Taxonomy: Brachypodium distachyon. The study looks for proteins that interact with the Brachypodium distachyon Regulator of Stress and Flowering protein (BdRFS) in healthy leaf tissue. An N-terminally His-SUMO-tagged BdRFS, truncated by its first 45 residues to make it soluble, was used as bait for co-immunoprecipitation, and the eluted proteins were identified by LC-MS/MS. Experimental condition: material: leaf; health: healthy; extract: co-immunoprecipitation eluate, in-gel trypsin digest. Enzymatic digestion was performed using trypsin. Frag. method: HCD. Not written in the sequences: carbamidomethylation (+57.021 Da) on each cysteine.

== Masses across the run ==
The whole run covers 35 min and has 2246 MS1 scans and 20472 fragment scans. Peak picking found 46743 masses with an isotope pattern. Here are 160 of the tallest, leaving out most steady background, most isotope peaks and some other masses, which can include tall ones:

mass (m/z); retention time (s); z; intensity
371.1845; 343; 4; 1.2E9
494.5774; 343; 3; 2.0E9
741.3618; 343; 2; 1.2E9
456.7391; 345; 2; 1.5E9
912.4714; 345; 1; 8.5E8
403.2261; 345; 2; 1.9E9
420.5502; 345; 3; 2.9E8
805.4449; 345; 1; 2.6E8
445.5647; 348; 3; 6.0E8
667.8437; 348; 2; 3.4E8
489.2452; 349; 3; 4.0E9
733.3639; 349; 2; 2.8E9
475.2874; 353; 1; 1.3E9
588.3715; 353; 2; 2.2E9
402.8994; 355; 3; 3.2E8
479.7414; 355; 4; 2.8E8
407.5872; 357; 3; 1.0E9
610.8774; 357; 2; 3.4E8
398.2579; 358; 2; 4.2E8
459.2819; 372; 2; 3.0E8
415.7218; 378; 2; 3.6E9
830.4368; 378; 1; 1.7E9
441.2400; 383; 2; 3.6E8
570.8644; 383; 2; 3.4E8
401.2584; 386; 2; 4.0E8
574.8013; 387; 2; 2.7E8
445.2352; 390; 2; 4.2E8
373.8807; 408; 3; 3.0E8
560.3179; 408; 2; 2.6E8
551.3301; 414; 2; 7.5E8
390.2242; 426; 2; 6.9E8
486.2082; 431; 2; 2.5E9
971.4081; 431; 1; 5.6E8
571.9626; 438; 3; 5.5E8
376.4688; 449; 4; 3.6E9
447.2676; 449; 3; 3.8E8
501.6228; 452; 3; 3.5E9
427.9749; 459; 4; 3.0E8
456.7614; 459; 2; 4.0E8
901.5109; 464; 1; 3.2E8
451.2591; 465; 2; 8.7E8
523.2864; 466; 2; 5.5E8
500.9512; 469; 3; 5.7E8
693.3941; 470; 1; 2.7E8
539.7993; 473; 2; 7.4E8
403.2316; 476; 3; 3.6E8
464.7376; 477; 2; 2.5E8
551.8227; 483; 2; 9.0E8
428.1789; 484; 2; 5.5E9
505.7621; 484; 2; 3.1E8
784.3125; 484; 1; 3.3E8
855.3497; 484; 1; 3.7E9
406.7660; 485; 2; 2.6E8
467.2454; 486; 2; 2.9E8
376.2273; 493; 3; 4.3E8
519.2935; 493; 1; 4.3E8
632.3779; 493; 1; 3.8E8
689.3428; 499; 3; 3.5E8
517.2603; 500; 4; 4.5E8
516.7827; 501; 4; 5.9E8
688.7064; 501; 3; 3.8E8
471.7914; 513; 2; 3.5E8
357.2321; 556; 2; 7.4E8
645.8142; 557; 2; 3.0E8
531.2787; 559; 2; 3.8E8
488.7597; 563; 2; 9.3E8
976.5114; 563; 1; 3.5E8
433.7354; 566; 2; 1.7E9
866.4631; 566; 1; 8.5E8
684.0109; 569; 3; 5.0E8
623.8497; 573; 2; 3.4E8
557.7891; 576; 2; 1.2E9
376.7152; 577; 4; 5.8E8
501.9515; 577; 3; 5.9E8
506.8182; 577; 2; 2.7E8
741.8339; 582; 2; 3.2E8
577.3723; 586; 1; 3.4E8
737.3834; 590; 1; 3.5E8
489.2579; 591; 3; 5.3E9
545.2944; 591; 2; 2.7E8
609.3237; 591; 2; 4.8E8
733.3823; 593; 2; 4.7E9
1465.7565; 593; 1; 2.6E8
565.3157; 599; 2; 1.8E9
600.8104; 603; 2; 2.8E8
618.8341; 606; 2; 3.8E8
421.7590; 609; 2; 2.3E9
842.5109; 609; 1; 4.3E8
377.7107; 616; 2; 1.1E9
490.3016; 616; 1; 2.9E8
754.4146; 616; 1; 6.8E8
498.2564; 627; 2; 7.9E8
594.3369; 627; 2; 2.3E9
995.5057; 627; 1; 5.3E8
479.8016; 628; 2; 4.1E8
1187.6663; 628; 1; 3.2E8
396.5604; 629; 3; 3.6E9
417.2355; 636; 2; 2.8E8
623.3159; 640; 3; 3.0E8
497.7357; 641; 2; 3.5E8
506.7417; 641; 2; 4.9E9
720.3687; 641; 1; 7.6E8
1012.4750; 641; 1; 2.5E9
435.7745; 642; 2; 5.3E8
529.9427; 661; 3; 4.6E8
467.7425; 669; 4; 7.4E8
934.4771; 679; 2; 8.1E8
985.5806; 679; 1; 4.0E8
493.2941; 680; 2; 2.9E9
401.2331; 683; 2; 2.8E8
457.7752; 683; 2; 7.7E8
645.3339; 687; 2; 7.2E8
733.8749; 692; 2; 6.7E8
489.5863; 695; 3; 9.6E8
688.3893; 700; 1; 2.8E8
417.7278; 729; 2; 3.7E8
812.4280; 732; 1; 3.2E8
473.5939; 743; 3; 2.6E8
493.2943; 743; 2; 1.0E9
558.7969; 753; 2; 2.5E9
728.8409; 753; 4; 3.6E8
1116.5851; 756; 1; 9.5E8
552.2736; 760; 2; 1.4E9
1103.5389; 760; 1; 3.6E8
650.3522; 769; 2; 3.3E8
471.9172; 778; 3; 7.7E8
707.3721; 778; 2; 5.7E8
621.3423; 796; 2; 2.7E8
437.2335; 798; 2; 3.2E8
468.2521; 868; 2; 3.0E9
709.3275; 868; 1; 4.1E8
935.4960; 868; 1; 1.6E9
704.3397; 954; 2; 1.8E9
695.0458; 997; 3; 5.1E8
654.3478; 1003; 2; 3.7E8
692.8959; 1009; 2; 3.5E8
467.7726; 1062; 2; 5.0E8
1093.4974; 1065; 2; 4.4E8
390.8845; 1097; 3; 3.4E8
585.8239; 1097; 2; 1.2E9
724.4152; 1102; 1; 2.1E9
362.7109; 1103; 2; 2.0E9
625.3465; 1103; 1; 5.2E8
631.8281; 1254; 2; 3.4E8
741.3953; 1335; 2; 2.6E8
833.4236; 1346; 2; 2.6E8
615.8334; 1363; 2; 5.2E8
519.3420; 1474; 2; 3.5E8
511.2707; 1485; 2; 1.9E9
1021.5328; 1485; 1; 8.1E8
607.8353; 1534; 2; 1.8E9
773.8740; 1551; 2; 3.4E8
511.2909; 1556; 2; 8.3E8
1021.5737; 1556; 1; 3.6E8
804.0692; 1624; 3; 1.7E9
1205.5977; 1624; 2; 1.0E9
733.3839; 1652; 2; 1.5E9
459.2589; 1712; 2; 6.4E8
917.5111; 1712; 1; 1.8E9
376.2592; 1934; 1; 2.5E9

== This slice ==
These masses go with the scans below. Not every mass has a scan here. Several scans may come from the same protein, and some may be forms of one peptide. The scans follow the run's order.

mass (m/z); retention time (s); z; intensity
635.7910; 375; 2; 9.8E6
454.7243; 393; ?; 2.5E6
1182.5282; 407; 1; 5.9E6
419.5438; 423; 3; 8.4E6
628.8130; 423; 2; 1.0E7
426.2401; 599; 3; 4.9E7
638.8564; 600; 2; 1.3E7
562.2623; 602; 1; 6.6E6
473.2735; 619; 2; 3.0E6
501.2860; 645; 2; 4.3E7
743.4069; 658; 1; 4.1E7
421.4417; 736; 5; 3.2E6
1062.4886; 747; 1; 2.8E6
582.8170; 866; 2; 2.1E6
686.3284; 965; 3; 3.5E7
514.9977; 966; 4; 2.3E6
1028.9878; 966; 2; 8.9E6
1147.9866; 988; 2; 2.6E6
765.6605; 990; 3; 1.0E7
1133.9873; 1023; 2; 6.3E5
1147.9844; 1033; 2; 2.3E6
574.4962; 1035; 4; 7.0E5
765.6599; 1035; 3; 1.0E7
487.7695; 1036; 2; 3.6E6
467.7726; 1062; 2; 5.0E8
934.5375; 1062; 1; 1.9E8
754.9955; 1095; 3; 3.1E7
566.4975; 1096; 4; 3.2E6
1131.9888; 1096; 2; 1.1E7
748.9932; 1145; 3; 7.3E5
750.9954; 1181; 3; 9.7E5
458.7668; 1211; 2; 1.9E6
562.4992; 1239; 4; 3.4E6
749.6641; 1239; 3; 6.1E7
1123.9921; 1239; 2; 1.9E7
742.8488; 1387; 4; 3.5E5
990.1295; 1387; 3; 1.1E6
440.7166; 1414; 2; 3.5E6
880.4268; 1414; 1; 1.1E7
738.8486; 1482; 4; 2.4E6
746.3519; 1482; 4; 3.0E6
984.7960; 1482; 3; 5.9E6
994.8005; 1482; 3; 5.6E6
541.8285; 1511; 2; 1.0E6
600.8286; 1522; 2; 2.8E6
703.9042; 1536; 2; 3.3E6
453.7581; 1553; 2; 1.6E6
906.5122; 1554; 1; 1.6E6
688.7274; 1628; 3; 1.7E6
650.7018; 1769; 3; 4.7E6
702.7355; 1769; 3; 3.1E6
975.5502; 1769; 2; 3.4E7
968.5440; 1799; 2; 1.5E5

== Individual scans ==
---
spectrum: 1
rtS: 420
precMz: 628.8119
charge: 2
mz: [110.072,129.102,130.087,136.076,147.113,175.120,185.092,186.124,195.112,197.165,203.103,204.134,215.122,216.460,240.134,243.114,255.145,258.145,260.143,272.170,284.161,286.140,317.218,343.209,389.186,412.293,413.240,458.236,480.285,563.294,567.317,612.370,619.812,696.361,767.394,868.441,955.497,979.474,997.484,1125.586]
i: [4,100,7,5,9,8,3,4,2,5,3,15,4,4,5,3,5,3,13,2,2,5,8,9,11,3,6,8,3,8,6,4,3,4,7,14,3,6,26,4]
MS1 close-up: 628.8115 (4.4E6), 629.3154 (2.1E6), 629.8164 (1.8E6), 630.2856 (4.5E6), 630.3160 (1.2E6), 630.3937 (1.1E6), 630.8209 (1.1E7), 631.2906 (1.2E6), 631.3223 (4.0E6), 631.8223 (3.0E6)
Potential peptides:
1. MKETAESYLGK	high
Ions assigned: 147.113 y1; 204.134 y2; 317.218 y3; 480.285 y4; 567.317 y5; 284.161 y5^2; 696.361 y6; 767.394 y7; 868.441 y8; 997.484 y9; 1125.586 y10; 563.294 y10^2; 260.143 b2; 389.186 b3; 129.102 y1-18; 130.087 y1-17; 186.124 y2-18; 979.474 y9-18; 243.114 b2-17; 619.812 precursor-18^2; 240.134 int. KE-18; 258.145 int. KE; 136.076 imm(Y)

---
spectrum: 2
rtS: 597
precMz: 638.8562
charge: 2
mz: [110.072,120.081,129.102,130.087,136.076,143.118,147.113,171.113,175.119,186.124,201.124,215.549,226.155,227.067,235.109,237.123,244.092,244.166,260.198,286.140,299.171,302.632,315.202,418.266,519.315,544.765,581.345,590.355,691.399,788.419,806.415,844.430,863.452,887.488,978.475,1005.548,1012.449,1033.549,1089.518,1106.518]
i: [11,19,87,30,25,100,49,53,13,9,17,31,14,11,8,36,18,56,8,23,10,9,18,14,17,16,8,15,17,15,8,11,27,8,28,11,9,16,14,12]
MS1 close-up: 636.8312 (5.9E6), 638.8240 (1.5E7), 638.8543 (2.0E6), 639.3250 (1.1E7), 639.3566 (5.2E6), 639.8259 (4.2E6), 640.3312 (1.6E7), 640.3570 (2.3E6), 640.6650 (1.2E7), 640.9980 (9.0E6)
Potential peptides:
1. DLKERPFFPK	fairly high
Ions assigned: 147.113 y1; 244.166 y2; 581.345 y9^2; 1033.549 b8; 129.102 y1-18; 130.087 y1-17; 226.155 y2-18; 201.124 a2; 1005.548 a8; 120.081 imm(F)

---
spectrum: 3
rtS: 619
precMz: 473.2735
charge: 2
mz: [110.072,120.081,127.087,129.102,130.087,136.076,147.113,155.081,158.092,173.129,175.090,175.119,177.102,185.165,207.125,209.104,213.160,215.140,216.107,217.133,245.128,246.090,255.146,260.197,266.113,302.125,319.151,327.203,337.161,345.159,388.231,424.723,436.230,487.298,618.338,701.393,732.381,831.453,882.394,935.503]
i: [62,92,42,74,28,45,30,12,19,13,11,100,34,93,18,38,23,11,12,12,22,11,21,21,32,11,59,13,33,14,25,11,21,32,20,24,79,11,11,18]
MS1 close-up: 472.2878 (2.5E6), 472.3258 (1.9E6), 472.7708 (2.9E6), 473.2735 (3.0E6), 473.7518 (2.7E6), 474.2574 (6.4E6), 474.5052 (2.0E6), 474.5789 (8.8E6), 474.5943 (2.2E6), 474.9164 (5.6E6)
Potential peptides:
1. LVNMVVNR as its M+1 isotope	high
Ions assigned: 175.119 y1; 388.231 y3; 487.298 y4; 618.338 y5; 732.381 y6; 831.453 y7; 213.160 b2; 327.203 b3; 158.092 y1-17; 185.165 a2; 345.159 int. VNM

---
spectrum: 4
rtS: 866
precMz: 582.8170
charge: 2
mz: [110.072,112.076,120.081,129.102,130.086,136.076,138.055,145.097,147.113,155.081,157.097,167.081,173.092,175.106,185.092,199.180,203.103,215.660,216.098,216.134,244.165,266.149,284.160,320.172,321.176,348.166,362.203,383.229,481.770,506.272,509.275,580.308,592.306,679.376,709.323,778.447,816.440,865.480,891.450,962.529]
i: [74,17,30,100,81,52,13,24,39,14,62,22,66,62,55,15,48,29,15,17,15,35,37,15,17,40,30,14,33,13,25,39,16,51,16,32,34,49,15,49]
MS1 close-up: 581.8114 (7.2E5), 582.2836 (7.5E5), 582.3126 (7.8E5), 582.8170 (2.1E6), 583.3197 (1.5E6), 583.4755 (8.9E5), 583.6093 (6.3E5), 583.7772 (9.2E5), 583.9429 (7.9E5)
Potential peptides:
1. TTPSVVAFSQK	high
Ions assigned: 147.113 y1; 362.203 y3; 509.275 y4; 580.308 y5; 679.376 y6; 778.447 y7; 865.480 y8; 962.529 y9; 481.770 y9^2; 203.103 b2; 129.102 y1-18; 130.086 y1-17; 185.092 b2-18; 175.106 a2; 216.098 int. SQ; 266.149 int. PSV-18; 284.160 int. PSV; 383.229 int. PSVV; 120.081 imm(F)

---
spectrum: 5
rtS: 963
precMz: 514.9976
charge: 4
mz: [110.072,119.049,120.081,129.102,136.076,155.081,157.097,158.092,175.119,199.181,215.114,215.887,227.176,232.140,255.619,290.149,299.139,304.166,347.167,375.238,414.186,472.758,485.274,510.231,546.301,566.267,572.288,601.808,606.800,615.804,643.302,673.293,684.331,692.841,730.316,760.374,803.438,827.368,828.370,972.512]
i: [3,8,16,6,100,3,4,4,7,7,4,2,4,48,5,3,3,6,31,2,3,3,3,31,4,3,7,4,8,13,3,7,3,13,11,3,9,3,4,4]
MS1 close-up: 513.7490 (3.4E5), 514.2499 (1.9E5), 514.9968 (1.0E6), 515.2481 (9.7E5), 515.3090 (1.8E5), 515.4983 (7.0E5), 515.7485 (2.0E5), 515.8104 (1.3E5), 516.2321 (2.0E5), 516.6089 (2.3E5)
Potential peptides:
1. VGFVFREHGNSPGYYDGR	high
Ions assigned: 175.119 y1; 232.140 y2; 347.167 y3; 510.231 y4; 255.619 y4^2; 673.293 y5; 730.316 y6; 827.368 y7; 414.186 y7^2; 157.097 b2; 304.166 b3; 972.512 b8; 572.288 b10^2; 615.804 b11^2; 692.841 b13^2; 158.092 y1-17; 215.114 y2-17; 606.800 b11-18^2; 684.331 b13-17^2; 129.102 a2; 155.081 int. PG; 110.072 imm(H); 120.081 imm(F); 136.076 imm(Y)

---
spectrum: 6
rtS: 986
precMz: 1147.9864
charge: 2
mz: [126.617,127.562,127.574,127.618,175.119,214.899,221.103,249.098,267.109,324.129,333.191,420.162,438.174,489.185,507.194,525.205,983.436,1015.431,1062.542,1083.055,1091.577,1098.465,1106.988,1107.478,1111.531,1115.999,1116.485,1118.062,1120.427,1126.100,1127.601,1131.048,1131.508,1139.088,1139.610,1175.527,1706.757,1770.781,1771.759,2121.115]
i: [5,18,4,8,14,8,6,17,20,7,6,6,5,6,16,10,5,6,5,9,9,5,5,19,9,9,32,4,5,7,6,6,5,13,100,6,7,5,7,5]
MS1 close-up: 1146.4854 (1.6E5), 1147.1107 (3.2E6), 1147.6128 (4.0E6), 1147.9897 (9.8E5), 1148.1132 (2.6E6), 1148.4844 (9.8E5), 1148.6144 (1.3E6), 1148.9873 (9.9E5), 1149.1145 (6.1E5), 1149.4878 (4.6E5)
Potential peptides:
1. EHGNSPGYYDGRYW[+31.9898]TM[+15.9949]WK	very low
Ions assigned: 333.191 y2; 1175.527 y8; 267.109 b2; 324.129 b3; 438.174 b4; 525.205 b5; 1120.427 b10; 1111.531 y8-64; 1706.757 y13-64; 249.098 b2-18; 420.162 b4-18; 507.194 b5-18

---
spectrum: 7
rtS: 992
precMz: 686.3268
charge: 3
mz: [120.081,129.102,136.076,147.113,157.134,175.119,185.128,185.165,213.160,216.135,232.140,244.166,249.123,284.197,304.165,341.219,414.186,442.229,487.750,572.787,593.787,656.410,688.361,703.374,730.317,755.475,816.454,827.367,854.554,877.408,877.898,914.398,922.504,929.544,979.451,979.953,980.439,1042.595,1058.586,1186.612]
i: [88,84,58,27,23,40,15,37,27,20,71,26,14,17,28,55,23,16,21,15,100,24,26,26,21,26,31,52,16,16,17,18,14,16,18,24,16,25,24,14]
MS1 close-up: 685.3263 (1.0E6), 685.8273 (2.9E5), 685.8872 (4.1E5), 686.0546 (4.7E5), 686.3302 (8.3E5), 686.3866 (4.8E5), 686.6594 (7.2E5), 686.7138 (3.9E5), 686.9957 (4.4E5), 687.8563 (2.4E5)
The same neutral mass as scan 5, in a different charge state and at about the same time. The peaks in common include that scan's b3, y1, y2, y6, y7 and y7^2.
Potential peptides:
1. VGFVFREHGNSPGYYDGR	fairly high
Ions assigned: 175.119 y1; 232.140 y2; 730.317 y6; 827.367 y7; 414.186 y7^2; 914.398 y8; 877.408 y15^2; 979.451 y17^2; 304.165 b3; 129.102 a2; 120.081 imm(F); 136.076 imm(Y); 979.953 y17^2 iso1
Probable second peptide in the scan: ALQELIDEGKVR (2+), giving 185.128 b2; 442.229 b4; 703.374 y6; 816.454 y7; 929.544 y8; 1058.586 y9

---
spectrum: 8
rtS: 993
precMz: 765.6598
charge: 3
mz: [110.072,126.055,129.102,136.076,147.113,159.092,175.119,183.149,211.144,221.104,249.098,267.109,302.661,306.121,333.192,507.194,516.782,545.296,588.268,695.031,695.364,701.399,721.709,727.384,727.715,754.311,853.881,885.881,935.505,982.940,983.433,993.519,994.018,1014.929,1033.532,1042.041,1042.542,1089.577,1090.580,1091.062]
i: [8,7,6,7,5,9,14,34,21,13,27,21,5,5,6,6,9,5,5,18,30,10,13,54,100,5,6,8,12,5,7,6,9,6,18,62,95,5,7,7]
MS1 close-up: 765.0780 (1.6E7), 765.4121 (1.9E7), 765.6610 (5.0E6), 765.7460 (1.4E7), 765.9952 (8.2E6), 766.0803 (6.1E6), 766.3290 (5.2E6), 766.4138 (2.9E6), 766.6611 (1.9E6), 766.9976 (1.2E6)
Potential peptides:
1. EHGNSPGYYDGRYW[+31.9898]TM[+15.9949]WK	very low
Ions assigned: 147.113 y1; 333.192 y2; 588.268 y8^2; 885.881 y13^2; 1014.929 y16^2; 267.109 b2; 129.102 y1-18; 853.881 y13-64^2; 249.098 b2-18; 306.121 b3-18; 507.194 b5-18; 110.072 imm(H); 136.076 imm(Y); 159.092 imm(W)

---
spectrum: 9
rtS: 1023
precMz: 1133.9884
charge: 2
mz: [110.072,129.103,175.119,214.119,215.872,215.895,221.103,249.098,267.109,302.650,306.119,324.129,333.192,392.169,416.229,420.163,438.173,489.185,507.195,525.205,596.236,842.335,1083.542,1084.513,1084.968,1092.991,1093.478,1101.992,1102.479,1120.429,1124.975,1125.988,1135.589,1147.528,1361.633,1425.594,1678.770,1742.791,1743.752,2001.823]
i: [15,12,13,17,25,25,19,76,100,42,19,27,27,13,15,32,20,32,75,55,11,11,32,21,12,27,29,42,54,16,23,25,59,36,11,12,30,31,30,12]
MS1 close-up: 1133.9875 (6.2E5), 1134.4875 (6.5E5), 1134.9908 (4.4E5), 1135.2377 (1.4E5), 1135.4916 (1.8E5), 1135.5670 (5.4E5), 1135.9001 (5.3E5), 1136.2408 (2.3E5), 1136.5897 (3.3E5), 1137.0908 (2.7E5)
Potential peptides:
1. EHGNSPGYYDGRYW[+3.9949]TM[+15.9949]WK	very low
Ions assigned: 333.192 y2; 1147.528 y8; 267.109 b2; 324.129 b3; 438.173 b4; 525.205 b5; 842.335 b8; 1120.429 b10; 129.103 y1-18; 416.229 y3-64; 1083.542 y8-64; 1361.633 y10-64; 1678.770 y13-64; 249.098 b2-18; 306.119 b3-18; 420.163 b4-18; 507.195 b5-18; 1124.975 precursor-18^2; 596.236 int. PGYYD; 110.072 imm(H)

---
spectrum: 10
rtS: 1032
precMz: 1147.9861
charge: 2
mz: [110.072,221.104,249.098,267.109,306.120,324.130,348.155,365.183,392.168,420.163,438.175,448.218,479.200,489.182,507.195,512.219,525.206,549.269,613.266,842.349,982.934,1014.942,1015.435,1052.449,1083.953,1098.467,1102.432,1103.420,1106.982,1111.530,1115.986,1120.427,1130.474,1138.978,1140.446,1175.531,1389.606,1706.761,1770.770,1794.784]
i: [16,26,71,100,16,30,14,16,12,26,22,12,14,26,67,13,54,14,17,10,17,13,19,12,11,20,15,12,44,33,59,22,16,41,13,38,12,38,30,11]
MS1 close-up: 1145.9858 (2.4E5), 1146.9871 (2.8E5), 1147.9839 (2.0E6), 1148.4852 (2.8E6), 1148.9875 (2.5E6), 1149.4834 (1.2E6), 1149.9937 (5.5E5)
Potential peptides:
1. EHGNSPGYYDGRYWTM[+15.9949]W[+31.9898]K	fairly high
Ions assigned: 365.183 y2; 512.219 y3; 613.266 y4; 1175.531 y8; 1770.770 y13; 1014.942 y16^2; 267.109 b2; 324.130 b3; 438.175 b4; 525.206 b5; 842.349 b8; 1120.427 b10; 348.155 y2-17; 448.218 y3-64; 549.269 y4-64; 1111.530 y8-64; 1706.761 y13-64; 982.934 y16-64^2; 249.098 b2-18; 306.120 b3-18; 420.163 b4-18; 507.195 b5-18; 1102.432 b10-18; 1103.420 b10-17; 1115.986 precursor-64^2; 1138.978 precursor-18^2; 110.072 imm(H); 1015.435 y16^2 iso1

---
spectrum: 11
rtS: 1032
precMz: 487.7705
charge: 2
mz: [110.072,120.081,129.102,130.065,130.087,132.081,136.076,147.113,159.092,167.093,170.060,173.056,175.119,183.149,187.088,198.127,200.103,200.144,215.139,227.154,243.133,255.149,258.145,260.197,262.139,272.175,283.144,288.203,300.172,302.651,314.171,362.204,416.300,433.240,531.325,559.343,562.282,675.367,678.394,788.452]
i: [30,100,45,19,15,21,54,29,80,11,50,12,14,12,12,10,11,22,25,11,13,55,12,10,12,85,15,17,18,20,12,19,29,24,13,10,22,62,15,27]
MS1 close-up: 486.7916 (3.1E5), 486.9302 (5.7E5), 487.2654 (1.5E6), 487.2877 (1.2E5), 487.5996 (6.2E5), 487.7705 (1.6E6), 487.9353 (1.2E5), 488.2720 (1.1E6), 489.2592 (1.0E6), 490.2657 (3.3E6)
Potential peptides:
1. WLLEASQK	high
Ions assigned: 147.113 y1; 362.204 y3; 433.240 y4; 562.282 y5; 675.367 y6; 788.452 y7; 300.172 b2; 129.102 y1-18; 130.087 y1-17; 258.145 y2-17; 272.175 a2; 314.171 int. LEA; 159.092 imm(W)

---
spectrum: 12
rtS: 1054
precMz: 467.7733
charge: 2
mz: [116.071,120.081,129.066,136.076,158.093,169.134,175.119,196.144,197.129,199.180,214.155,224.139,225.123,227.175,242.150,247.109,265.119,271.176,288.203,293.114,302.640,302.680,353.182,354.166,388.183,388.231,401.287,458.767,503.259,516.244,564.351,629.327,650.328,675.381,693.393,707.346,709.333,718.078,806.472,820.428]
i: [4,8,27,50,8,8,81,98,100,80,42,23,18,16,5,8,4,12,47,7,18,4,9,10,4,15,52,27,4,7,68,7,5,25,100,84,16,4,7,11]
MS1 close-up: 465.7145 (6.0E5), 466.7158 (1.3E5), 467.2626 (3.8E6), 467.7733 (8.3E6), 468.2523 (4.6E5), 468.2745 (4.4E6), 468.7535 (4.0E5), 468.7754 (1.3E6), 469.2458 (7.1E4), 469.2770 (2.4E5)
Potential peptides:
1. QIEYLIR	high
Ions assigned: 175.119 y1; 288.203 y2; 401.287 y3; 564.351 y4; 693.393 y5; 806.472 y6; 242.150 b2; 158.093 y1-17; 271.176 y2-17; 675.381 y5-18; 224.139 b2-18; 225.123 b2-17; 353.182 b3-18; 354.166 b3-17; 516.244 b4-18; 629.327 b5-18; 214.155 a2; 458.767 precursor-18^2; 199.180 int. LI-28; 227.175 int. LI; 265.119 int. EY-28; 293.114 int. EY; 136.076 imm(Y)

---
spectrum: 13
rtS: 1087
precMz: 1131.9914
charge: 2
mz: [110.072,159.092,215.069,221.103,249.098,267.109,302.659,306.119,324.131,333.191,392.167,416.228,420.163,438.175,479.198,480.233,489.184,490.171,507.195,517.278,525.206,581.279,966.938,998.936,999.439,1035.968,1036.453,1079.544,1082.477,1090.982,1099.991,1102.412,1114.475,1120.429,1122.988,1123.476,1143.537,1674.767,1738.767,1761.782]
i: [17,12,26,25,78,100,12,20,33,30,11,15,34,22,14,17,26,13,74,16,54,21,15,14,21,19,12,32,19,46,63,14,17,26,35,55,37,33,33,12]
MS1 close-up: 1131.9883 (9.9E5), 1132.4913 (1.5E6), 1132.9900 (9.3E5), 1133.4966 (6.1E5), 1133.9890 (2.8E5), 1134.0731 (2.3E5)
Compared with scan 10, the neutral mass is about 31.99 Da lighter. The peaks in common include that scan's b2, b3, b4, b5 and b10. Shifted by that mass: scan 10's y2 to 333.191, y3 to 480.233, y4 to 581.279, y8 to 1143.537, y13 to 1738.767.
Potential peptides:
1. EHGNSPGYYDGRYWTM[+15.9949]WK	fairly high
Ions assigned: 333.191 y2; 480.233 y3; 581.279 y4; 1143.537 y8; 1738.767 y13; 998.936 y16^2; 267.109 b2; 324.131 b3; 438.175 b4; 525.206 b5; 1120.429 b10; 416.228 y3-64; 517.278 y4-64; 1079.544 y8-64; 1674.767 y13-64; 966.938 y16-64^2; 249.098 b2-18; 306.119 b3-18; 420.163 b4-18; 507.195 b5-18; 1102.412 b10-18; 1099.991 precursor-64^2; 1122.988 precursor-18^2; 1123.476 precursor-17^2; 110.072 imm(H); 159.092 imm(W); 999.439 y16^2 iso1

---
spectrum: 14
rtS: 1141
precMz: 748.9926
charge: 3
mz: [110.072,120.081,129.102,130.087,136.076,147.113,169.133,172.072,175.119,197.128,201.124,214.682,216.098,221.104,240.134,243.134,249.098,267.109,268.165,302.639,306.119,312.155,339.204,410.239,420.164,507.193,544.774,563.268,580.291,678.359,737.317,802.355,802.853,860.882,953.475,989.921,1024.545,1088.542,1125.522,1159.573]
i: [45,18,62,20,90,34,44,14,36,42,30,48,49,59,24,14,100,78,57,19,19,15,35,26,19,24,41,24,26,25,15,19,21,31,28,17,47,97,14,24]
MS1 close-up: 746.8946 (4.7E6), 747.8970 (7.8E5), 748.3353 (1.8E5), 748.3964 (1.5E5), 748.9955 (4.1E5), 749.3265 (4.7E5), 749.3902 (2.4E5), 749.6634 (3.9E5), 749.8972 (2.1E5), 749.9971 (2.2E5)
Potential peptides:
1. EHGNSPGYYDGRYWT[-18.0106]M[+15.9949]WK	very low
Ions assigned: 147.113 y1; 563.268 y4; 1125.522 y8; 860.882 y13^2; 989.921 y16^2; 267.109 b2; 129.102 y1-18; 130.087 y1-17; 249.098 b2-18; 306.119 b3-18; 420.164 b4-18; 507.193 b5-18; 110.072 imm(H); 136.076 imm(Y)

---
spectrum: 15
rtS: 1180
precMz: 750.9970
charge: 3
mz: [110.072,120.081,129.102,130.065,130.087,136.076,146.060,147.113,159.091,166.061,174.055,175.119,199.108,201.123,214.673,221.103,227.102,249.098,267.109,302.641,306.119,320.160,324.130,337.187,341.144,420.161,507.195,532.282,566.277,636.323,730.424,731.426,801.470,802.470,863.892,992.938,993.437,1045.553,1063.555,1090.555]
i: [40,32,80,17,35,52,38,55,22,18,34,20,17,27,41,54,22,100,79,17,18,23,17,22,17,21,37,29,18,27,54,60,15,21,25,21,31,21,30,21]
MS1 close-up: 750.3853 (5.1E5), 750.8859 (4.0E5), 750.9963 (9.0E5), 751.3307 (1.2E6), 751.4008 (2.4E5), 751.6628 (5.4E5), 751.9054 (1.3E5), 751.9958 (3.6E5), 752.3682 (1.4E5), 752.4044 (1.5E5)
Potential peptides:
1. EHGNSPGYYDGRYWTMW[+3.9949]K	low
Ions assigned: 147.113 y1; 337.187 y2; 566.277 y8^2; 863.892 y13^2; 992.938 y16^2; 267.109 b2; 324.130 b3; 129.102 y1-18; 130.087 y1-17; 320.160 y2-17; 249.098 b2-18; 306.119 b3-18; 420.161 b4-18; 507.195 b5-18; 110.072 imm(H); 136.076 imm(Y); 159.091 imm(W); 993.437 y16^2 iso1

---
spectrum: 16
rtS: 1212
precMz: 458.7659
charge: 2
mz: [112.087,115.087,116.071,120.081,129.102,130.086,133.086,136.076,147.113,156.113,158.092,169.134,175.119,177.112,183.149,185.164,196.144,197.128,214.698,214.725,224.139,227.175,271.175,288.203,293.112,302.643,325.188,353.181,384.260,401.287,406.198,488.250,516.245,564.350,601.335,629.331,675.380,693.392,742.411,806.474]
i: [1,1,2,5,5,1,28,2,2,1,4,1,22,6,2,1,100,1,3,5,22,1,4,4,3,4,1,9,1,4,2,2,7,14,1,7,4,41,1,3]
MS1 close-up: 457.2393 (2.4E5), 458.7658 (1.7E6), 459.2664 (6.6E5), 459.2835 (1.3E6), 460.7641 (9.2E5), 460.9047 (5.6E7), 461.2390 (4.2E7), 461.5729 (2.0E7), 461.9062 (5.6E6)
Potential peptides: no reliable match

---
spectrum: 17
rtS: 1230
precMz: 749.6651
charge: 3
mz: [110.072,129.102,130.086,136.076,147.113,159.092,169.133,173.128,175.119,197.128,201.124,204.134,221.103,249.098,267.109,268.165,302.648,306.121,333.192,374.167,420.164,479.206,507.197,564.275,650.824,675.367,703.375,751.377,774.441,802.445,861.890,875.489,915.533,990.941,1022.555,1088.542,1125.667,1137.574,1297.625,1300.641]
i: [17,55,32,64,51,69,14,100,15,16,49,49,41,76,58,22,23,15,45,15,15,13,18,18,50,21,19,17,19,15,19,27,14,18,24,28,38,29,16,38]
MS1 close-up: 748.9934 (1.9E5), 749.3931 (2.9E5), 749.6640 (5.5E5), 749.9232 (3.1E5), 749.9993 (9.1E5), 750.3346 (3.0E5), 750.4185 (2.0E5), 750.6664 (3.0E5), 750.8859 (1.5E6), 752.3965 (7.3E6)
Against scan 13, this peptide measures about 15.99 Da lighter. Shared peaks include scan 13's b2 and y2. Shifted by that mass, divided by the ion's charge: scan 13's y16^2 to 990.941.
Potential peptides:
1. EHGNSPGYYDGRYWTMWK	fairly high
Ions assigned: 147.113 y1; 333.192 y2; 564.275 y8^2; 861.890 y13^2; 990.941 y16^2; 267.109 b2; 129.102 y1-18; 130.086 y1-17; 249.098 b2-18; 306.121 b3-18; 420.164 b4-18; 507.197 b5-18; 110.072 imm(H); 136.076 imm(Y); 159.092 imm(W)

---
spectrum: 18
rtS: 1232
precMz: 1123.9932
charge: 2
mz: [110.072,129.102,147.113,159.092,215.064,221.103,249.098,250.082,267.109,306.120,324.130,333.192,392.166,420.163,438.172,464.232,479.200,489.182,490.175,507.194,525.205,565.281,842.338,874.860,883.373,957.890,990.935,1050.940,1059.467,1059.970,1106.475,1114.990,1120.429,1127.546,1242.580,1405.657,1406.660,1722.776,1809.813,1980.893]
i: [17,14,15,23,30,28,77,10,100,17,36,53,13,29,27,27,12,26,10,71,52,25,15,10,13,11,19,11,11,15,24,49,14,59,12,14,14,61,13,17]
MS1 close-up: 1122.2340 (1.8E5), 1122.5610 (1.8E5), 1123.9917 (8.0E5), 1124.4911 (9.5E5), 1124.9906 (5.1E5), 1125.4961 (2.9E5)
Same neutral mass as scan 17, in a different charge state and at about the same time. Shared peaks include that scan's b2, y1, y2 and y16^2.
Potential peptides:
1. EHGNSPGYYDGRYWTMWK	high
Ions assigned: 147.113 y1; 333.192 y2; 464.232 y3; 565.281 y4; 1127.546 y8; 1242.580 y9; 1722.776 y13; 1809.813 y14; 1980.893 y16; 990.935 y16^2; 1059.467 y17^2; 267.109 b2; 324.130 b3; 438.172 b4; 525.205 b5; 842.338 b8; 1120.429 b10; 957.890 b16^2; 1050.940 b17^2; 129.102 y1-18; 249.098 b2-18; 306.120 b3-18; 420.163 b4-18; 507.194 b5-18; 883.373 b15-18^2; 1114.990 precursor-18^2; 110.072 imm(H); 159.092 imm(W); 1059.970 y17^2 iso1

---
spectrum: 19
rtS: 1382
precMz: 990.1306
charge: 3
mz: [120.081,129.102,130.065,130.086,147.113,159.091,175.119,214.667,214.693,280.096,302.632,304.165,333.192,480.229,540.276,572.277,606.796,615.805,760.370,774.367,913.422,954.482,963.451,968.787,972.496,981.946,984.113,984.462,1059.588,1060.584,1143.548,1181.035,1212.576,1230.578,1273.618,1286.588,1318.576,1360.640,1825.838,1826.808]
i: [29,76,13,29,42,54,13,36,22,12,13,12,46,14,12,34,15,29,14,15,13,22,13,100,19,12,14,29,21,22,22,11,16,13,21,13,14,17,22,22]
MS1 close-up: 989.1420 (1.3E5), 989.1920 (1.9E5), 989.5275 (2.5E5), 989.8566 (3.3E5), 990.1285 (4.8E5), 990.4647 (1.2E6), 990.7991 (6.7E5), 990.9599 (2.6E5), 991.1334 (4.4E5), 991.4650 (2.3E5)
Compared with scan 13, the neutral mass is about 705.40 Da heavier. Recurring here: that scan's y2 and y3. Moved by the same mass: that scan's b2 to 972.496 (b8 here), b10 to 1825.838 (b16 here).
Potential peptides:
1. VGFVFREHGNSPGYYDGRYWTM[+15.9949]WK	fairly high
Ions assigned: 147.113 y1; 333.192 y2; 480.229 y3; 572.277 y8^2; 304.165 b3; 972.496 b8; 1143.548 b10; 1230.578 b11; 615.805 b11^2; 774.367 b14^2; 1825.838 b16; 913.422 b16^2; 1318.576 b22^2; 130.086 y1-17; 540.276 y8-64^2; 954.482 b8-18; 1212.576 b11-18; 606.796 b11-18^2; 129.102 a2; 968.787 precursor-64^3; 984.113 precursor-18^3; 984.462 precursor-17^3; 120.081 imm(F); 159.091 imm(W)

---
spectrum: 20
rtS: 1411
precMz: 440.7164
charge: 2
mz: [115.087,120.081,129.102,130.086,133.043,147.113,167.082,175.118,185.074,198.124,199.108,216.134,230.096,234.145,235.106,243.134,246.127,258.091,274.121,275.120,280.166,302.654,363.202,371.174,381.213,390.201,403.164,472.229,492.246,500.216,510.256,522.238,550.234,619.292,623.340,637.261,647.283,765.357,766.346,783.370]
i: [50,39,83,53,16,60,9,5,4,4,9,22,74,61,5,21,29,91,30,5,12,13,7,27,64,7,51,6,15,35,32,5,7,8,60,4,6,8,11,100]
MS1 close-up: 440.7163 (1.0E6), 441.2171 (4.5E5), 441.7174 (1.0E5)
Potential peptides:
1. PCLEFSK	high
Ions assigned: 147.113 y1; 234.145 y2; 381.213 y3; 510.256 y4; 623.340 y5; 783.370 y6; 258.091 b2; 371.174 b3; 500.216 b4; 647.283 b5; 129.102 y1-18; 130.086 y1-17; 216.134 y2-18; 363.202 y3-18; 492.246 y4-18; 765.357 y6-18; 766.346 y6-17; 230.096 a2; 619.292 a5; 235.106 int. FS; 243.134 int. LE; 246.127 int. CL-28; 274.121 int. CL; 390.201 int. LEF; 403.164 int. CLE; 550.234 int. CLEF; 120.081 imm(F); 133.043 imm(C(cam))

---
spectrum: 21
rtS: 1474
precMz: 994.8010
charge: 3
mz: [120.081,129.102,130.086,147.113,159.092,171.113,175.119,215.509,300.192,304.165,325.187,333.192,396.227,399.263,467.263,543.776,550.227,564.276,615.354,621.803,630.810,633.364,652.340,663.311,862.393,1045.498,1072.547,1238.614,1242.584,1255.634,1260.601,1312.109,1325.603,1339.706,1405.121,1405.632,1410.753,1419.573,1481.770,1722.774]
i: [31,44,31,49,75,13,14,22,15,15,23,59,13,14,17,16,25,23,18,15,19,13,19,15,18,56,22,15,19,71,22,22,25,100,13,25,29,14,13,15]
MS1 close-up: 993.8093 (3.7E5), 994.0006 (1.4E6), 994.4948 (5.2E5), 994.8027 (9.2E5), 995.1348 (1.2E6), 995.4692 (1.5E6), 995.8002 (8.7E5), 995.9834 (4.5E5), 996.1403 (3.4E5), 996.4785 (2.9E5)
Potential peptides:
1. VGFVFREHNSSPGYYDGRYWTMWK	fairly high
Ions assigned: 147.113 y1; 333.192 y2; 564.276 y8^2; 1405.632 y10; 1722.774 y13; 304.165 b3; 543.776 b9^2; 1260.601 b11; 630.810 b11^2; 1325.603 b22^2; 130.086 y1-17; 1405.121 y22-17^2; 621.803 b11-18^2; 862.393 b15-17^2; 129.102 a2; 120.081 imm(F); 159.092 imm(W)

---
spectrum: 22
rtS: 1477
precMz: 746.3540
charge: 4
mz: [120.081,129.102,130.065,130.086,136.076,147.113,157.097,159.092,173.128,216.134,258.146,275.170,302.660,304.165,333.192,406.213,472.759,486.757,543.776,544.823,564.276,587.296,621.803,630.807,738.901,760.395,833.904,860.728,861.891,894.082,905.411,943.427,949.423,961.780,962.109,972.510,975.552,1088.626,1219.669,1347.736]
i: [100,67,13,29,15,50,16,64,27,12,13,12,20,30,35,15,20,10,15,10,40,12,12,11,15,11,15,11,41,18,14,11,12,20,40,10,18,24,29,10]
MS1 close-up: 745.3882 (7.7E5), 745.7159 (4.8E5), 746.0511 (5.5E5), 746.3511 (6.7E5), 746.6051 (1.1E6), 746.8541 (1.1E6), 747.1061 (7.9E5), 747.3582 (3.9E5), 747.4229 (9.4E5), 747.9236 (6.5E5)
Same neutral mass as scan 21, in a different charge state and at about the same time. Recurring here: that scan's b3, b9^2, b11^2, y1, y2 and y8^2.
Potential peptides:
1. VGFVFREHNSSPGYYDGRYWTMWK	fairly high
Ions assigned: 147.113 y1; 333.192 y2; 564.276 y8^2; 861.891 y13^2; 905.411 y14^2; 860.728 y20^3; 961.780 y23^3; 157.097 b2; 304.165 b3; 972.510 b8; 486.757 b8^2; 543.776 b9^2; 587.296 b10^2; 630.807 b11^2; 130.086 y1-17; 621.803 b11-18^2; 129.102 a2; 120.081 imm(F); 136.076 imm(Y); 159.092 imm(W); 962.109 y23^3 iso1

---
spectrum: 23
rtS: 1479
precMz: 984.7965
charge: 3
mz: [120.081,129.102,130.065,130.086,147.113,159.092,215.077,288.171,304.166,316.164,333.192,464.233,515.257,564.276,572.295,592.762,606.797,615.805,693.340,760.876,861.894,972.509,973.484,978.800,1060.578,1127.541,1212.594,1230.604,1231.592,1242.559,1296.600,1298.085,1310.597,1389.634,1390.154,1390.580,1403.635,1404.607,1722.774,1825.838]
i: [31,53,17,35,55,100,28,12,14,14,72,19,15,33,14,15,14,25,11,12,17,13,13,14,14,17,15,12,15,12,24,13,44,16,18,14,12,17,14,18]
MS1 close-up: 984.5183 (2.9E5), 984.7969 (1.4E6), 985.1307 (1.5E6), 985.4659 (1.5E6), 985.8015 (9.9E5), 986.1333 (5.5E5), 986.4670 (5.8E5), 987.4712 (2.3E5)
Against scan 19, this peptide measures about 16.00 Da lighter. The peaks in common include scan 19's b3, b8, b11, b11^2, b16, y1 and y2. Moved by the same mass, divided by the ion's charge: scan 19's b22^2 to 1310.597, y3 to 464.233, y8^2 to 564.276.
Potential peptides:
1. VGFVFREHGNSPGYYDGRYWTMWK	fairly high
Ions assigned: 147.113 y1; 333.192 y2; 464.233 y3; 1127.541 y8; 564.276 y8^2; 1242.559 y9; 1722.774 y13; 861.894 y13^2; 304.166 b3; 972.509 b8; 572.295 b10^2; 1230.604 b11; 615.805 b11^2; 1825.838 b16; 1310.597 b22^2; 1403.635 b23^2; 130.086 y1-17; 316.164 y2-17; 1389.634 y22-18^2; 1212.594 b11-18; 606.797 b11-18^2; 129.102 a2; 978.800 precursor-18^3; 120.081 imm(F); 159.092 imm(W)

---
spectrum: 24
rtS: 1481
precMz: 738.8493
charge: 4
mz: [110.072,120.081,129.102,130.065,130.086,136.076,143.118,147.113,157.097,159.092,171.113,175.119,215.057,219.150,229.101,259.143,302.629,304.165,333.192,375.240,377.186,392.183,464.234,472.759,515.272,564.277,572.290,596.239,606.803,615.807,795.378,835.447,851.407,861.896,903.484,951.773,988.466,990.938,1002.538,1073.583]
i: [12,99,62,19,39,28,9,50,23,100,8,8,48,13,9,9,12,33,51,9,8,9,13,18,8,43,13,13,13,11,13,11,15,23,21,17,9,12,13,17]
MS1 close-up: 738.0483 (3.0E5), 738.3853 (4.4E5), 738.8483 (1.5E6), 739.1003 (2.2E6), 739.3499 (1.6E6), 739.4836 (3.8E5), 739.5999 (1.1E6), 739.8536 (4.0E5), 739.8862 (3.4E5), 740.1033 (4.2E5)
The same neutral mass as scan 23, at another charge and at about the same time. Recurring here: scan 23's b3, b10^2, b11^2, y1, y2, y3, y8^2 and y13^2.
Potential peptides:
1. VGFVFREHGNSPGYYDGRYWTMWK	high
Ions assigned: 147.113 y1; 333.192 y2; 464.234 y3; 564.277 y8^2; 861.896 y13^2; 990.938 y16^2; 951.773 y23^3; 157.097 b2; 304.165 b3; 835.447 b7; 515.272 b9^2; 572.290 b10^2; 615.807 b11^2; 130.086 y1-17; 606.803 b11-18^2; 129.102 a2; 596.239 int. PGYYD; 110.072 imm(H); 120.081 imm(F); 136.076 imm(Y); 159.092 imm(W)

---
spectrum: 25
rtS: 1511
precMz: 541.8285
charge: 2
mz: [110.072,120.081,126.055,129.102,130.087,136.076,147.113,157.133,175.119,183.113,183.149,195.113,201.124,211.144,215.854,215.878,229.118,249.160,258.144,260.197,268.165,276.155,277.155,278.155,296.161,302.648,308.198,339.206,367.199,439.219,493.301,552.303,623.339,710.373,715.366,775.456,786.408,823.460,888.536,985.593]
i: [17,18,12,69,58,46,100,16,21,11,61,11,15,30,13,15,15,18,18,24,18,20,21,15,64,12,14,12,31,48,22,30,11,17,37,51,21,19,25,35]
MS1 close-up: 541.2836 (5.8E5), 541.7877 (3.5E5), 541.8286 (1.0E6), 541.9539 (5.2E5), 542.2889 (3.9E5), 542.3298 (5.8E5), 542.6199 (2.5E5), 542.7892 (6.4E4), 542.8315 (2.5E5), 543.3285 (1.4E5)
Potential peptides:
1. PPLSVESLLK	high
Ions assigned: 147.113 y1; 260.197 y2; 775.456 y7; 888.536 y8; 985.593 y9; 493.301 y9^2; 195.113 b2; 308.198 b3; 623.339 b6; 710.373 b7; 823.460 b8; 129.102 y1-18; 130.087 y1-17

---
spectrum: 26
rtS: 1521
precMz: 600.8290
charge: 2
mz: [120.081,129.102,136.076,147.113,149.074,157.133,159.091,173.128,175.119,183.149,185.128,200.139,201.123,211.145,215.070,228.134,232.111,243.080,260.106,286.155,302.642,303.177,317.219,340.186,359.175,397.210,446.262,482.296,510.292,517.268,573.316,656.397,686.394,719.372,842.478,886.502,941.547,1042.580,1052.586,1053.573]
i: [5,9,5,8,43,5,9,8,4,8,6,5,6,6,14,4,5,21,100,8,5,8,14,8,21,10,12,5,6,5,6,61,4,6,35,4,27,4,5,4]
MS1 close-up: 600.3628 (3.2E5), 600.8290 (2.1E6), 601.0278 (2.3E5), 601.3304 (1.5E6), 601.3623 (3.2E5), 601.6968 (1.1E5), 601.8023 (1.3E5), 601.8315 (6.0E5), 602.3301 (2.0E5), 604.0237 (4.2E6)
Potential peptides:
1. MQVWPIEGIK	high
Ions assigned: 147.113 y1; 317.219 y3; 446.262 y4; 656.397 y6; 842.478 y7; 941.547 y8; 260.106 b2; 359.175 b3; 129.102 y1-18; 1052.586 y9-17; 243.080 b2-17; 232.111 a2; 183.149 int. PI-28; 200.139 int. QV-28; 211.145 int. PI; 228.134 int. QV; 286.155 int. VW; 340.186 int. PIE; 397.210 int. PIEG; 510.292 int. PIEGI; 159.091 imm(W)

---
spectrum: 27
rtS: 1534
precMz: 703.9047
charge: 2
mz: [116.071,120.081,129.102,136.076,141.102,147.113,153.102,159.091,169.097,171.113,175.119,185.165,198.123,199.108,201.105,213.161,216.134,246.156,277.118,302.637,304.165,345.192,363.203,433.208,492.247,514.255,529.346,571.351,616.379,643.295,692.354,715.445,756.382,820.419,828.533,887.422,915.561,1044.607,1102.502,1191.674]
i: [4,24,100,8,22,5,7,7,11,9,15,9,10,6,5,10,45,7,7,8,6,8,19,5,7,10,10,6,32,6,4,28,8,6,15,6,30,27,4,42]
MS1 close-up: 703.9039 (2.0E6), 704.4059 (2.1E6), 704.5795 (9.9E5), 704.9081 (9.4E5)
Potential peptides:
1. SKFESLVSGLIAR	high
Ions assigned: 175.119 y1; 246.156 y2; 529.346 y5; 616.379 y6; 715.445 y7; 828.533 y8; 915.561 y9; 1044.607 y10; 1191.674 y11; 216.134 b2; 363.203 b3; 492.247 b4; 198.123 b2-18; 199.108 b2-17; 345.192 b3-18; 171.113 int. GL; 185.165 int. LV-28; 213.161 int. LV; 277.118 int. FE; 120.081 imm(F)
Probable second peptide in the scan: APPMQFSGKFDAGFTESQMLEHMAR (4+), giving 169.097 b2; 514.255 y4; 643.295 y5; 756.382 y6; 887.422 y7

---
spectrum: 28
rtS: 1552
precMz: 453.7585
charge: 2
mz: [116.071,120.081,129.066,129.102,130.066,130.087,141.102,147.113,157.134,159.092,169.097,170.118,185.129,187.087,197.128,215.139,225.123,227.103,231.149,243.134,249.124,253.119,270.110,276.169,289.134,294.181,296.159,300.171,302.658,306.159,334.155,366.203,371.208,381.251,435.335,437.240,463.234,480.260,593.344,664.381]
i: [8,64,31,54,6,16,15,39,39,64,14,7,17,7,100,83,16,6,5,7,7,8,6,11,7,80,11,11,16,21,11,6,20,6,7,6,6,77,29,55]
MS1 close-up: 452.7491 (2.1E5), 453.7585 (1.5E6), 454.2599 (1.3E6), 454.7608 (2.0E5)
Potential peptides:
1. EIALWFK	fairly high
Ions assigned: 147.113 y1; 294.181 y2; 480.260 y3; 593.344 y4; 664.381 y5; 243.134 b2; 129.102 y1-18; 130.087 y1-17; 276.169 y2-18; 463.234 y3-17; 225.123 b2-18; 296.159 b3-18; 215.139 a2; 157.134 int. IA-28; 185.129 int. IA; 300.171 int. LW; 306.159 int. WF-28; 334.155 int. WF; 371.208 int. ALW; 120.081 imm(F); 159.092 imm(W)

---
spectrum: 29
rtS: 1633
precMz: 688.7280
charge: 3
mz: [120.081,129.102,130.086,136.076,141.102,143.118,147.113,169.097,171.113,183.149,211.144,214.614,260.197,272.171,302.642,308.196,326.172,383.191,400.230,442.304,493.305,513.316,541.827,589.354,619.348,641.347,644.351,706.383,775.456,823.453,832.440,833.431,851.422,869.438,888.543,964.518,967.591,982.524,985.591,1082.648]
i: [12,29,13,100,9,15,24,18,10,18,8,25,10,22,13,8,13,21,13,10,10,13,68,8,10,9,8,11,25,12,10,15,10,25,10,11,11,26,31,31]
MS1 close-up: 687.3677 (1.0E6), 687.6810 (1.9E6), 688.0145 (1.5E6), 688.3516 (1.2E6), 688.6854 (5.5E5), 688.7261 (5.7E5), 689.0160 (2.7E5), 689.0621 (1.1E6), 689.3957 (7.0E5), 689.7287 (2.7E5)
Relative to scan 25, this peptide measures about 981.52 Da heavier. Shared peaks include that scan's y1, y2, y7, y8, y9 and y9^2.
Potential peptides:
1. KFETLSYLPPLSVESLLK	high
Ions assigned: 147.113 y1; 260.197 y2; 589.354 y5; 775.456 y7; 888.543 y8; 985.591 y9; 493.305 y9^2; 1082.648 y10; 541.827 y10^2; 619.348 b5; 706.383 b6; 869.438 b7; 982.524 b8; 129.102 y1-18; 130.086 y1-17; 442.304 y4-18; 967.591 y9-18; 851.422 b7-18; 964.518 b8-18; 183.149 int. LP-28; 211.144 int. LP; 308.196 int. LPP; 120.081 imm(F); 136.076 imm(Y)

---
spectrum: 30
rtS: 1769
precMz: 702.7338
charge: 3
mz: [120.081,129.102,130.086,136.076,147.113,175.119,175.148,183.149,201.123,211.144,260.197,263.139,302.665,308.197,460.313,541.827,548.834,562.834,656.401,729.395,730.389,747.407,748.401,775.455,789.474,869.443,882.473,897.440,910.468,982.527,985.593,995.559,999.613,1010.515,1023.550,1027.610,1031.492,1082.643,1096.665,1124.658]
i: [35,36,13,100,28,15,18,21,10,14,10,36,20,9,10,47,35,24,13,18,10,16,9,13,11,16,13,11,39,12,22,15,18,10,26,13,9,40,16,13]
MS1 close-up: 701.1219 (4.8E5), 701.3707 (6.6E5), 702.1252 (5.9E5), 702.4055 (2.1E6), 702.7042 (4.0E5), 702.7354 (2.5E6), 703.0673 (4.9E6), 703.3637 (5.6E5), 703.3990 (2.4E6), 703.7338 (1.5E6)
Potential peptides:
1. KFETLS[+27.9949]YLPPLTVESLLK	very low
2. KFET[+27.9949]LSYLPPLTVESLLK	very low
3. K[+27.9949]FETLSYLPPLTVESLLK	very low
Ions assigned (top candidate): 147.113 y1; 260.197 y2; 460.313 y4; 789.474 y7; 999.613 y9; 1096.665 y10; 548.834 y10^2; 897.440 b7; 1010.515 b8; 129.102 y1-18; 130.086 y1-17; 869.443 a7; 982.527 a8; 308.197 int. LPP; 120.081 imm(F); 136.076 imm(Y)

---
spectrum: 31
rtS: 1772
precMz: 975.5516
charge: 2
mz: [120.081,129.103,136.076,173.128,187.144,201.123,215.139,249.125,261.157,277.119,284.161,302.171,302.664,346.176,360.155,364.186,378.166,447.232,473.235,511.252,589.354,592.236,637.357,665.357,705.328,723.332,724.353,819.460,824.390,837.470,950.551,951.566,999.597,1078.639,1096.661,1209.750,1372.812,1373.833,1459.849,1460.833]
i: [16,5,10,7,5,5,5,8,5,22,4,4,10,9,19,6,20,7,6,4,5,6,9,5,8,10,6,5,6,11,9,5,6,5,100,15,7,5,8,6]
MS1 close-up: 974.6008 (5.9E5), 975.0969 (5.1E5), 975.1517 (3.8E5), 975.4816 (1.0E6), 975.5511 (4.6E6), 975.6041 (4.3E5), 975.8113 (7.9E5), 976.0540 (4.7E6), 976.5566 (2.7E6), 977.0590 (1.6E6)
Potential peptides:
1. FETLSYLPPLTVESLLK	high
Ions assigned: 589.354 y5; 999.597 y9; 1096.661 y10; 1209.750 y11; 1372.812 y12; 1459.849 y13; 277.119 b2; 378.166 b3; 129.103 y1-18; 1078.639 y10-18; 360.155 b3-18; 473.235 b4-18; 723.332 b6-18; 249.125 a2; 173.128 int. LS-28; 187.144 int. TL-28; 201.123 int. LS; 215.139 int. TL; 284.161 int. TLS-18; 302.171 int. TLS; 346.176 int. LSY-18; 364.186 int. LSY; 637.357 int. PPLTVE; 120.081 imm(F); 136.076 imm(Y)

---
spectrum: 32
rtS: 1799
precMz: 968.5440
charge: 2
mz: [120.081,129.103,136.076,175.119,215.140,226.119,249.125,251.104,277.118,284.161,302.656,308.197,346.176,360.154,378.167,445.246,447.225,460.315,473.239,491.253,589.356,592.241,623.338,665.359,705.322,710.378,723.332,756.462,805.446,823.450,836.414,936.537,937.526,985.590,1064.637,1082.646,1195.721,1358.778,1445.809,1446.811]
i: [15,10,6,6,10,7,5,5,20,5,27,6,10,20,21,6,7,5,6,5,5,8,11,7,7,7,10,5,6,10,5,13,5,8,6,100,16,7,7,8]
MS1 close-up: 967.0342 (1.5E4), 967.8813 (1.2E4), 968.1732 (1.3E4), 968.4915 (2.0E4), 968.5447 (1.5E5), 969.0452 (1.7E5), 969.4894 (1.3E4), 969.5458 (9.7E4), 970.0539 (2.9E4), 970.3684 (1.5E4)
Compared with scan 29, this peptide measures about 128.09 Da lighter. Recurring here: that scan's y5, y9 and y10. Shifted by that mass: that scan's b5 to 491.253 (b4 here).
Potential peptides:
1. FETLSYLPPLSVESLLK	high
Ions assigned: 460.315 y4; 589.356 y5; 985.590 y9; 1082.646 y10; 1195.721 y11; 1358.778 y12; 1445.809 y13; 277.118 b2; 378.167 b3; 491.253 b4; 129.103 y1-18; 1064.637 y10-18; 360.154 b3-18; 473.239 b4-18; 723.332 b6-18; 836.414 b7-18; 249.125 a2; 215.140 int. TL; 251.104 int. SY; 308.197 int. LPP; 623.338 int. PPLSVE; 120.081 imm(F); 136.076 imm(Y); 1446.811 y13 iso1

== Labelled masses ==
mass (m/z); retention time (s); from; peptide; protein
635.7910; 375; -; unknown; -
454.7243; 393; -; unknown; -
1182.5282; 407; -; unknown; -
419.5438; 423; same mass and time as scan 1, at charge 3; MKETAESYLGK; Heat shock 70 kDa protein, mitochondrial (I1IEN9)
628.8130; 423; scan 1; MKETAESYLGK; Heat shock 70 kDa protein, mitochondrial (I1IEN9)
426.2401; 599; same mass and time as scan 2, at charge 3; DLKERPFFPK; NDPK3
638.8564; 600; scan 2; DLKERPFFPK; NDPK3
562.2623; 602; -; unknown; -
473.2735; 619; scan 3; LVNMVVNR as its M+1 isotope; rps7
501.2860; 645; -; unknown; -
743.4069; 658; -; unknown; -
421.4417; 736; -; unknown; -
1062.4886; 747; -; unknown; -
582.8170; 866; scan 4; TTPSVVAFSQK; Heat shock 70 kDa protein, mitochondrial (I1IEN9)
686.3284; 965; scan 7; VGFVFREHGNSPGYYDGR; a variant or close relative of Ribulose bisphosphate carboxylase small subunit, chloroplastic (I1IIT7)
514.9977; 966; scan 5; VGFVFREHGNSPGYYDGR; a variant or close relative of Ribulose bisphosphate carboxylase small subunit, chloroplastic (I1IIT7)
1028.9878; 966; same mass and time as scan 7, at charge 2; VGFVFREHGNSPGYYDGR; a variant or close relative of Ribulose bisphosphate carboxylase small subunit, chloroplastic (I1IIT7)
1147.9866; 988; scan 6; EHGNSPGYYDGRYW[+31.9898]TM[+15.9949]WK (only a guess); a variant or close relative of Ribulose bisphosphate carboxylase small subunit, chloroplastic (I1IIT7), if the peptide is right
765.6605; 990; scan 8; EHGNSPGYYDGRYW[+31.9898]TM[+15.9949]WK (only a guess); a variant or close relative of Ribulose bisphosphate carboxylase small subunit, chloroplastic (I1IIT7), if the peptide is right
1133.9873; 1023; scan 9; EHGNSPGYYDGRYW[+3.9949]TM[+15.9949]WK (only a guess); a variant or close relative of Ribulose bisphosphate carboxylase small subunit, chloroplastic (I1IIT7), if the peptide is right
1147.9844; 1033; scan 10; EHGNSPGYYDGRYWTM[+15.9949]W[+31.9898]K; a variant or close relative of Ribulose bisphosphate carboxylase small subunit, chloroplastic (I1IIT7)
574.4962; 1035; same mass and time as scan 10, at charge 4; EHGNSPGYYDGRYWTM[+15.9949]W[+31.9898]K; a variant or close relative of Ribulose bisphosphate carboxylase small subunit, chloroplastic (I1IIT7)
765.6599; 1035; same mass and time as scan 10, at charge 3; EHGNSPGYYDGRYWTM[+15.9949]W[+31.9898]K; a variant or close relative of Ribulose bisphosphate carboxylase small subunit, chloroplastic (I1IIT7)
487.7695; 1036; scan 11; WLLEASQK; rps7
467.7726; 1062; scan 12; QIEYLIR; Ribulose bisphosphate carboxylase small subunit, chloroplastic (I1IIT7)
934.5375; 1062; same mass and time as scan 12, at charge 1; QIEYLIR; Ribulose bisphosphate carboxylase small subunit, chloroplastic (I1IIT7)
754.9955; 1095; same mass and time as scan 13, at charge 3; EHGNSPGYYDGRYWTM[+15.9949]WK; a variant or close relative of Ribulose bisphosphate carboxylase small subunit, chloroplastic (I1IIT7)
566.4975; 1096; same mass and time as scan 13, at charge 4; EHGNSPGYYDGRYWTM[+15.9949]WK; a variant or close relative of Ribulose bisphosphate carboxylase small subunit, chloroplastic (I1IIT7)
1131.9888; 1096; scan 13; EHGNSPGYYDGRYWTM[+15.9949]WK; a variant or close relative of Ribulose bisphosphate carboxylase small subunit, chloroplastic (I1IIT7)
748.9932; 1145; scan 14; EHGNSPGYYDGRYWT[-18.0106]M[+15.9949]WK (only a guess); a variant or close relative of Ribulose bisphosphate carboxylase small subunit, chloroplastic (I1IIT7), if the peptide is right
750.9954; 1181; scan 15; EHGNSPGYYDGRYWTMW[+3.9949]K (only a guess); a variant or close relative of Ribulose bisphosphate carboxylase small subunit, chloroplastic (I1IIT7), if the peptide is right
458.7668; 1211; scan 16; unknown; -
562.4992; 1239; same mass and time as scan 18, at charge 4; EHGNSPGYYDGRYWTMWK; a variant or close relative of Ribulose bisphosphate carboxylase small subunit, chloroplastic (I1IIT7)
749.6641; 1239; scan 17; EHGNSPGYYDGRYWTMWK; a variant or close relative of Ribulose bisphosphate carboxylase small subunit, chloroplastic (I1IIT7)
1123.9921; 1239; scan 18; EHGNSPGYYDGRYWTMWK; a variant or close relative of Ribulose bisphosphate carboxylase small subunit, chloroplastic (I1IIT7)
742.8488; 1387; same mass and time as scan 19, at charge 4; VGFVFREHGNSPGYYDGRYWTM[+15.9949]WK; a variant or close relative of Ribulose bisphosphate carboxylase small subunit, chloroplastic (I1IIT7)
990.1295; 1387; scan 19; VGFVFREHGNSPGYYDGRYWTM[+15.9949]WK; a variant or close relative of Ribulose bisphosphate carboxylase small subunit, chloroplastic (I1IIT7)
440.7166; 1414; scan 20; PCLEFSK; Ribulose bisphosphate carboxylase small subunit, chloroplastic (I1IIT7)
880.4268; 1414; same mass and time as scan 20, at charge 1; PCLEFSK; Ribulose bisphosphate carboxylase small subunit, chloroplastic (I1IIT7)
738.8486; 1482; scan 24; VGFVFREHGNSPGYYDGRYWTMWK; a variant or close relative of Ribulose bisphosphate carboxylase small subunit, chloroplastic (I1IIT7)
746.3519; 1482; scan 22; VGFVFREHNSSPGYYDGRYWTMWK; Ribulose bisphosphate carboxylase small subunit, chloroplastic (I1IIT7)
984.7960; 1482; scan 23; VGFVFREHGNSPGYYDGRYWTMWK; a variant or close relative of Ribulose bisphosphate carboxylase small subunit, chloroplastic (I1IIT7)
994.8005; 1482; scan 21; VGFVFREHNSSPGYYDGRYWTMWK; Ribulose bisphosphate carboxylase small subunit, chloroplastic (I1IIT7)
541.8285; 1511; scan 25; PPLSVESLLK; Ribulose bisphosphate carboxylase small subunit, chloroplastic (I1IIT7)
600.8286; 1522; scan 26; MQVWPIEGIK; Ribulose bisphosphate carboxylase small subunit, chloroplastic (I1IIT7)
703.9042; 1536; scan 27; SKFESLVSGLIAR; Heat shock 70 kDa protein, mitochondrial (I1IEN9)
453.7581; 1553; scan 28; EIALWFK; NDPK3
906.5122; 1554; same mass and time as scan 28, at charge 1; EIALWFK; NDPK3
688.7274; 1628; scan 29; KFETLSYLPPLSVESLLK; Ribulose bisphosphate carboxylase small subunit, chloroplastic (I1IIT7)
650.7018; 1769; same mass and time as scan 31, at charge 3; FETLSYLPPLTVESLLK; a variant or close relative of Ribulose bisphosphate carboxylase small subunit, chloroplastic (I1IIT7)
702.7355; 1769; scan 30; KFETLS[+27.9949]YLPPLTVESLLK (only a guess); a variant or close relative of Ribulose bisphosphate carboxylase small subunit, chloroplastic (I1IIT7), if the peptide is right
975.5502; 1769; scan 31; FETLSYLPPLTVESLLK; a variant or close relative of Ribulose bisphosphate carboxylase small subunit, chloroplastic (I1IIT7)
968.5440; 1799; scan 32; FETLSYLPPLSVESLLK; Ribulose bisphosphate carboxylase small subunit, chloroplastic (I1IIT7)

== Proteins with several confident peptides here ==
- Scans 1, 4 and 27: 3 peptides of Heat shock 70 kDa protein, mitochondrial (LOC100823475, I1IEN9). These scans cover residues 85-95, 174-184 and 348-360 of its 681 residues.
- Scans 2 and 28: 2 peptides of Nucleoside diphosphate kinase (NDPK3, V9NBF3). These scans cover residues 122-131 and 197-203 of its 220 residues.
- Scans 3 and 11: 2 peptides of Small ribosomal subunit protein uS7c (rps7, B3TN94). These scans cover residues 22-29 and 104-111 of its 156 residues.
- Scans 5, 7, 10, 12, 13, 17, 18, 19, 20, 21, 22, 23, 24, 25, 26, 29, 31 and 32: 11 peptides of Ribulose bisphosphate carboxylase small subunit, chloroplastic (LOC100840557, I1IIT7) or of its close relatives. Scans 6, 8, 9, 14, 15 and 30 may belong here too.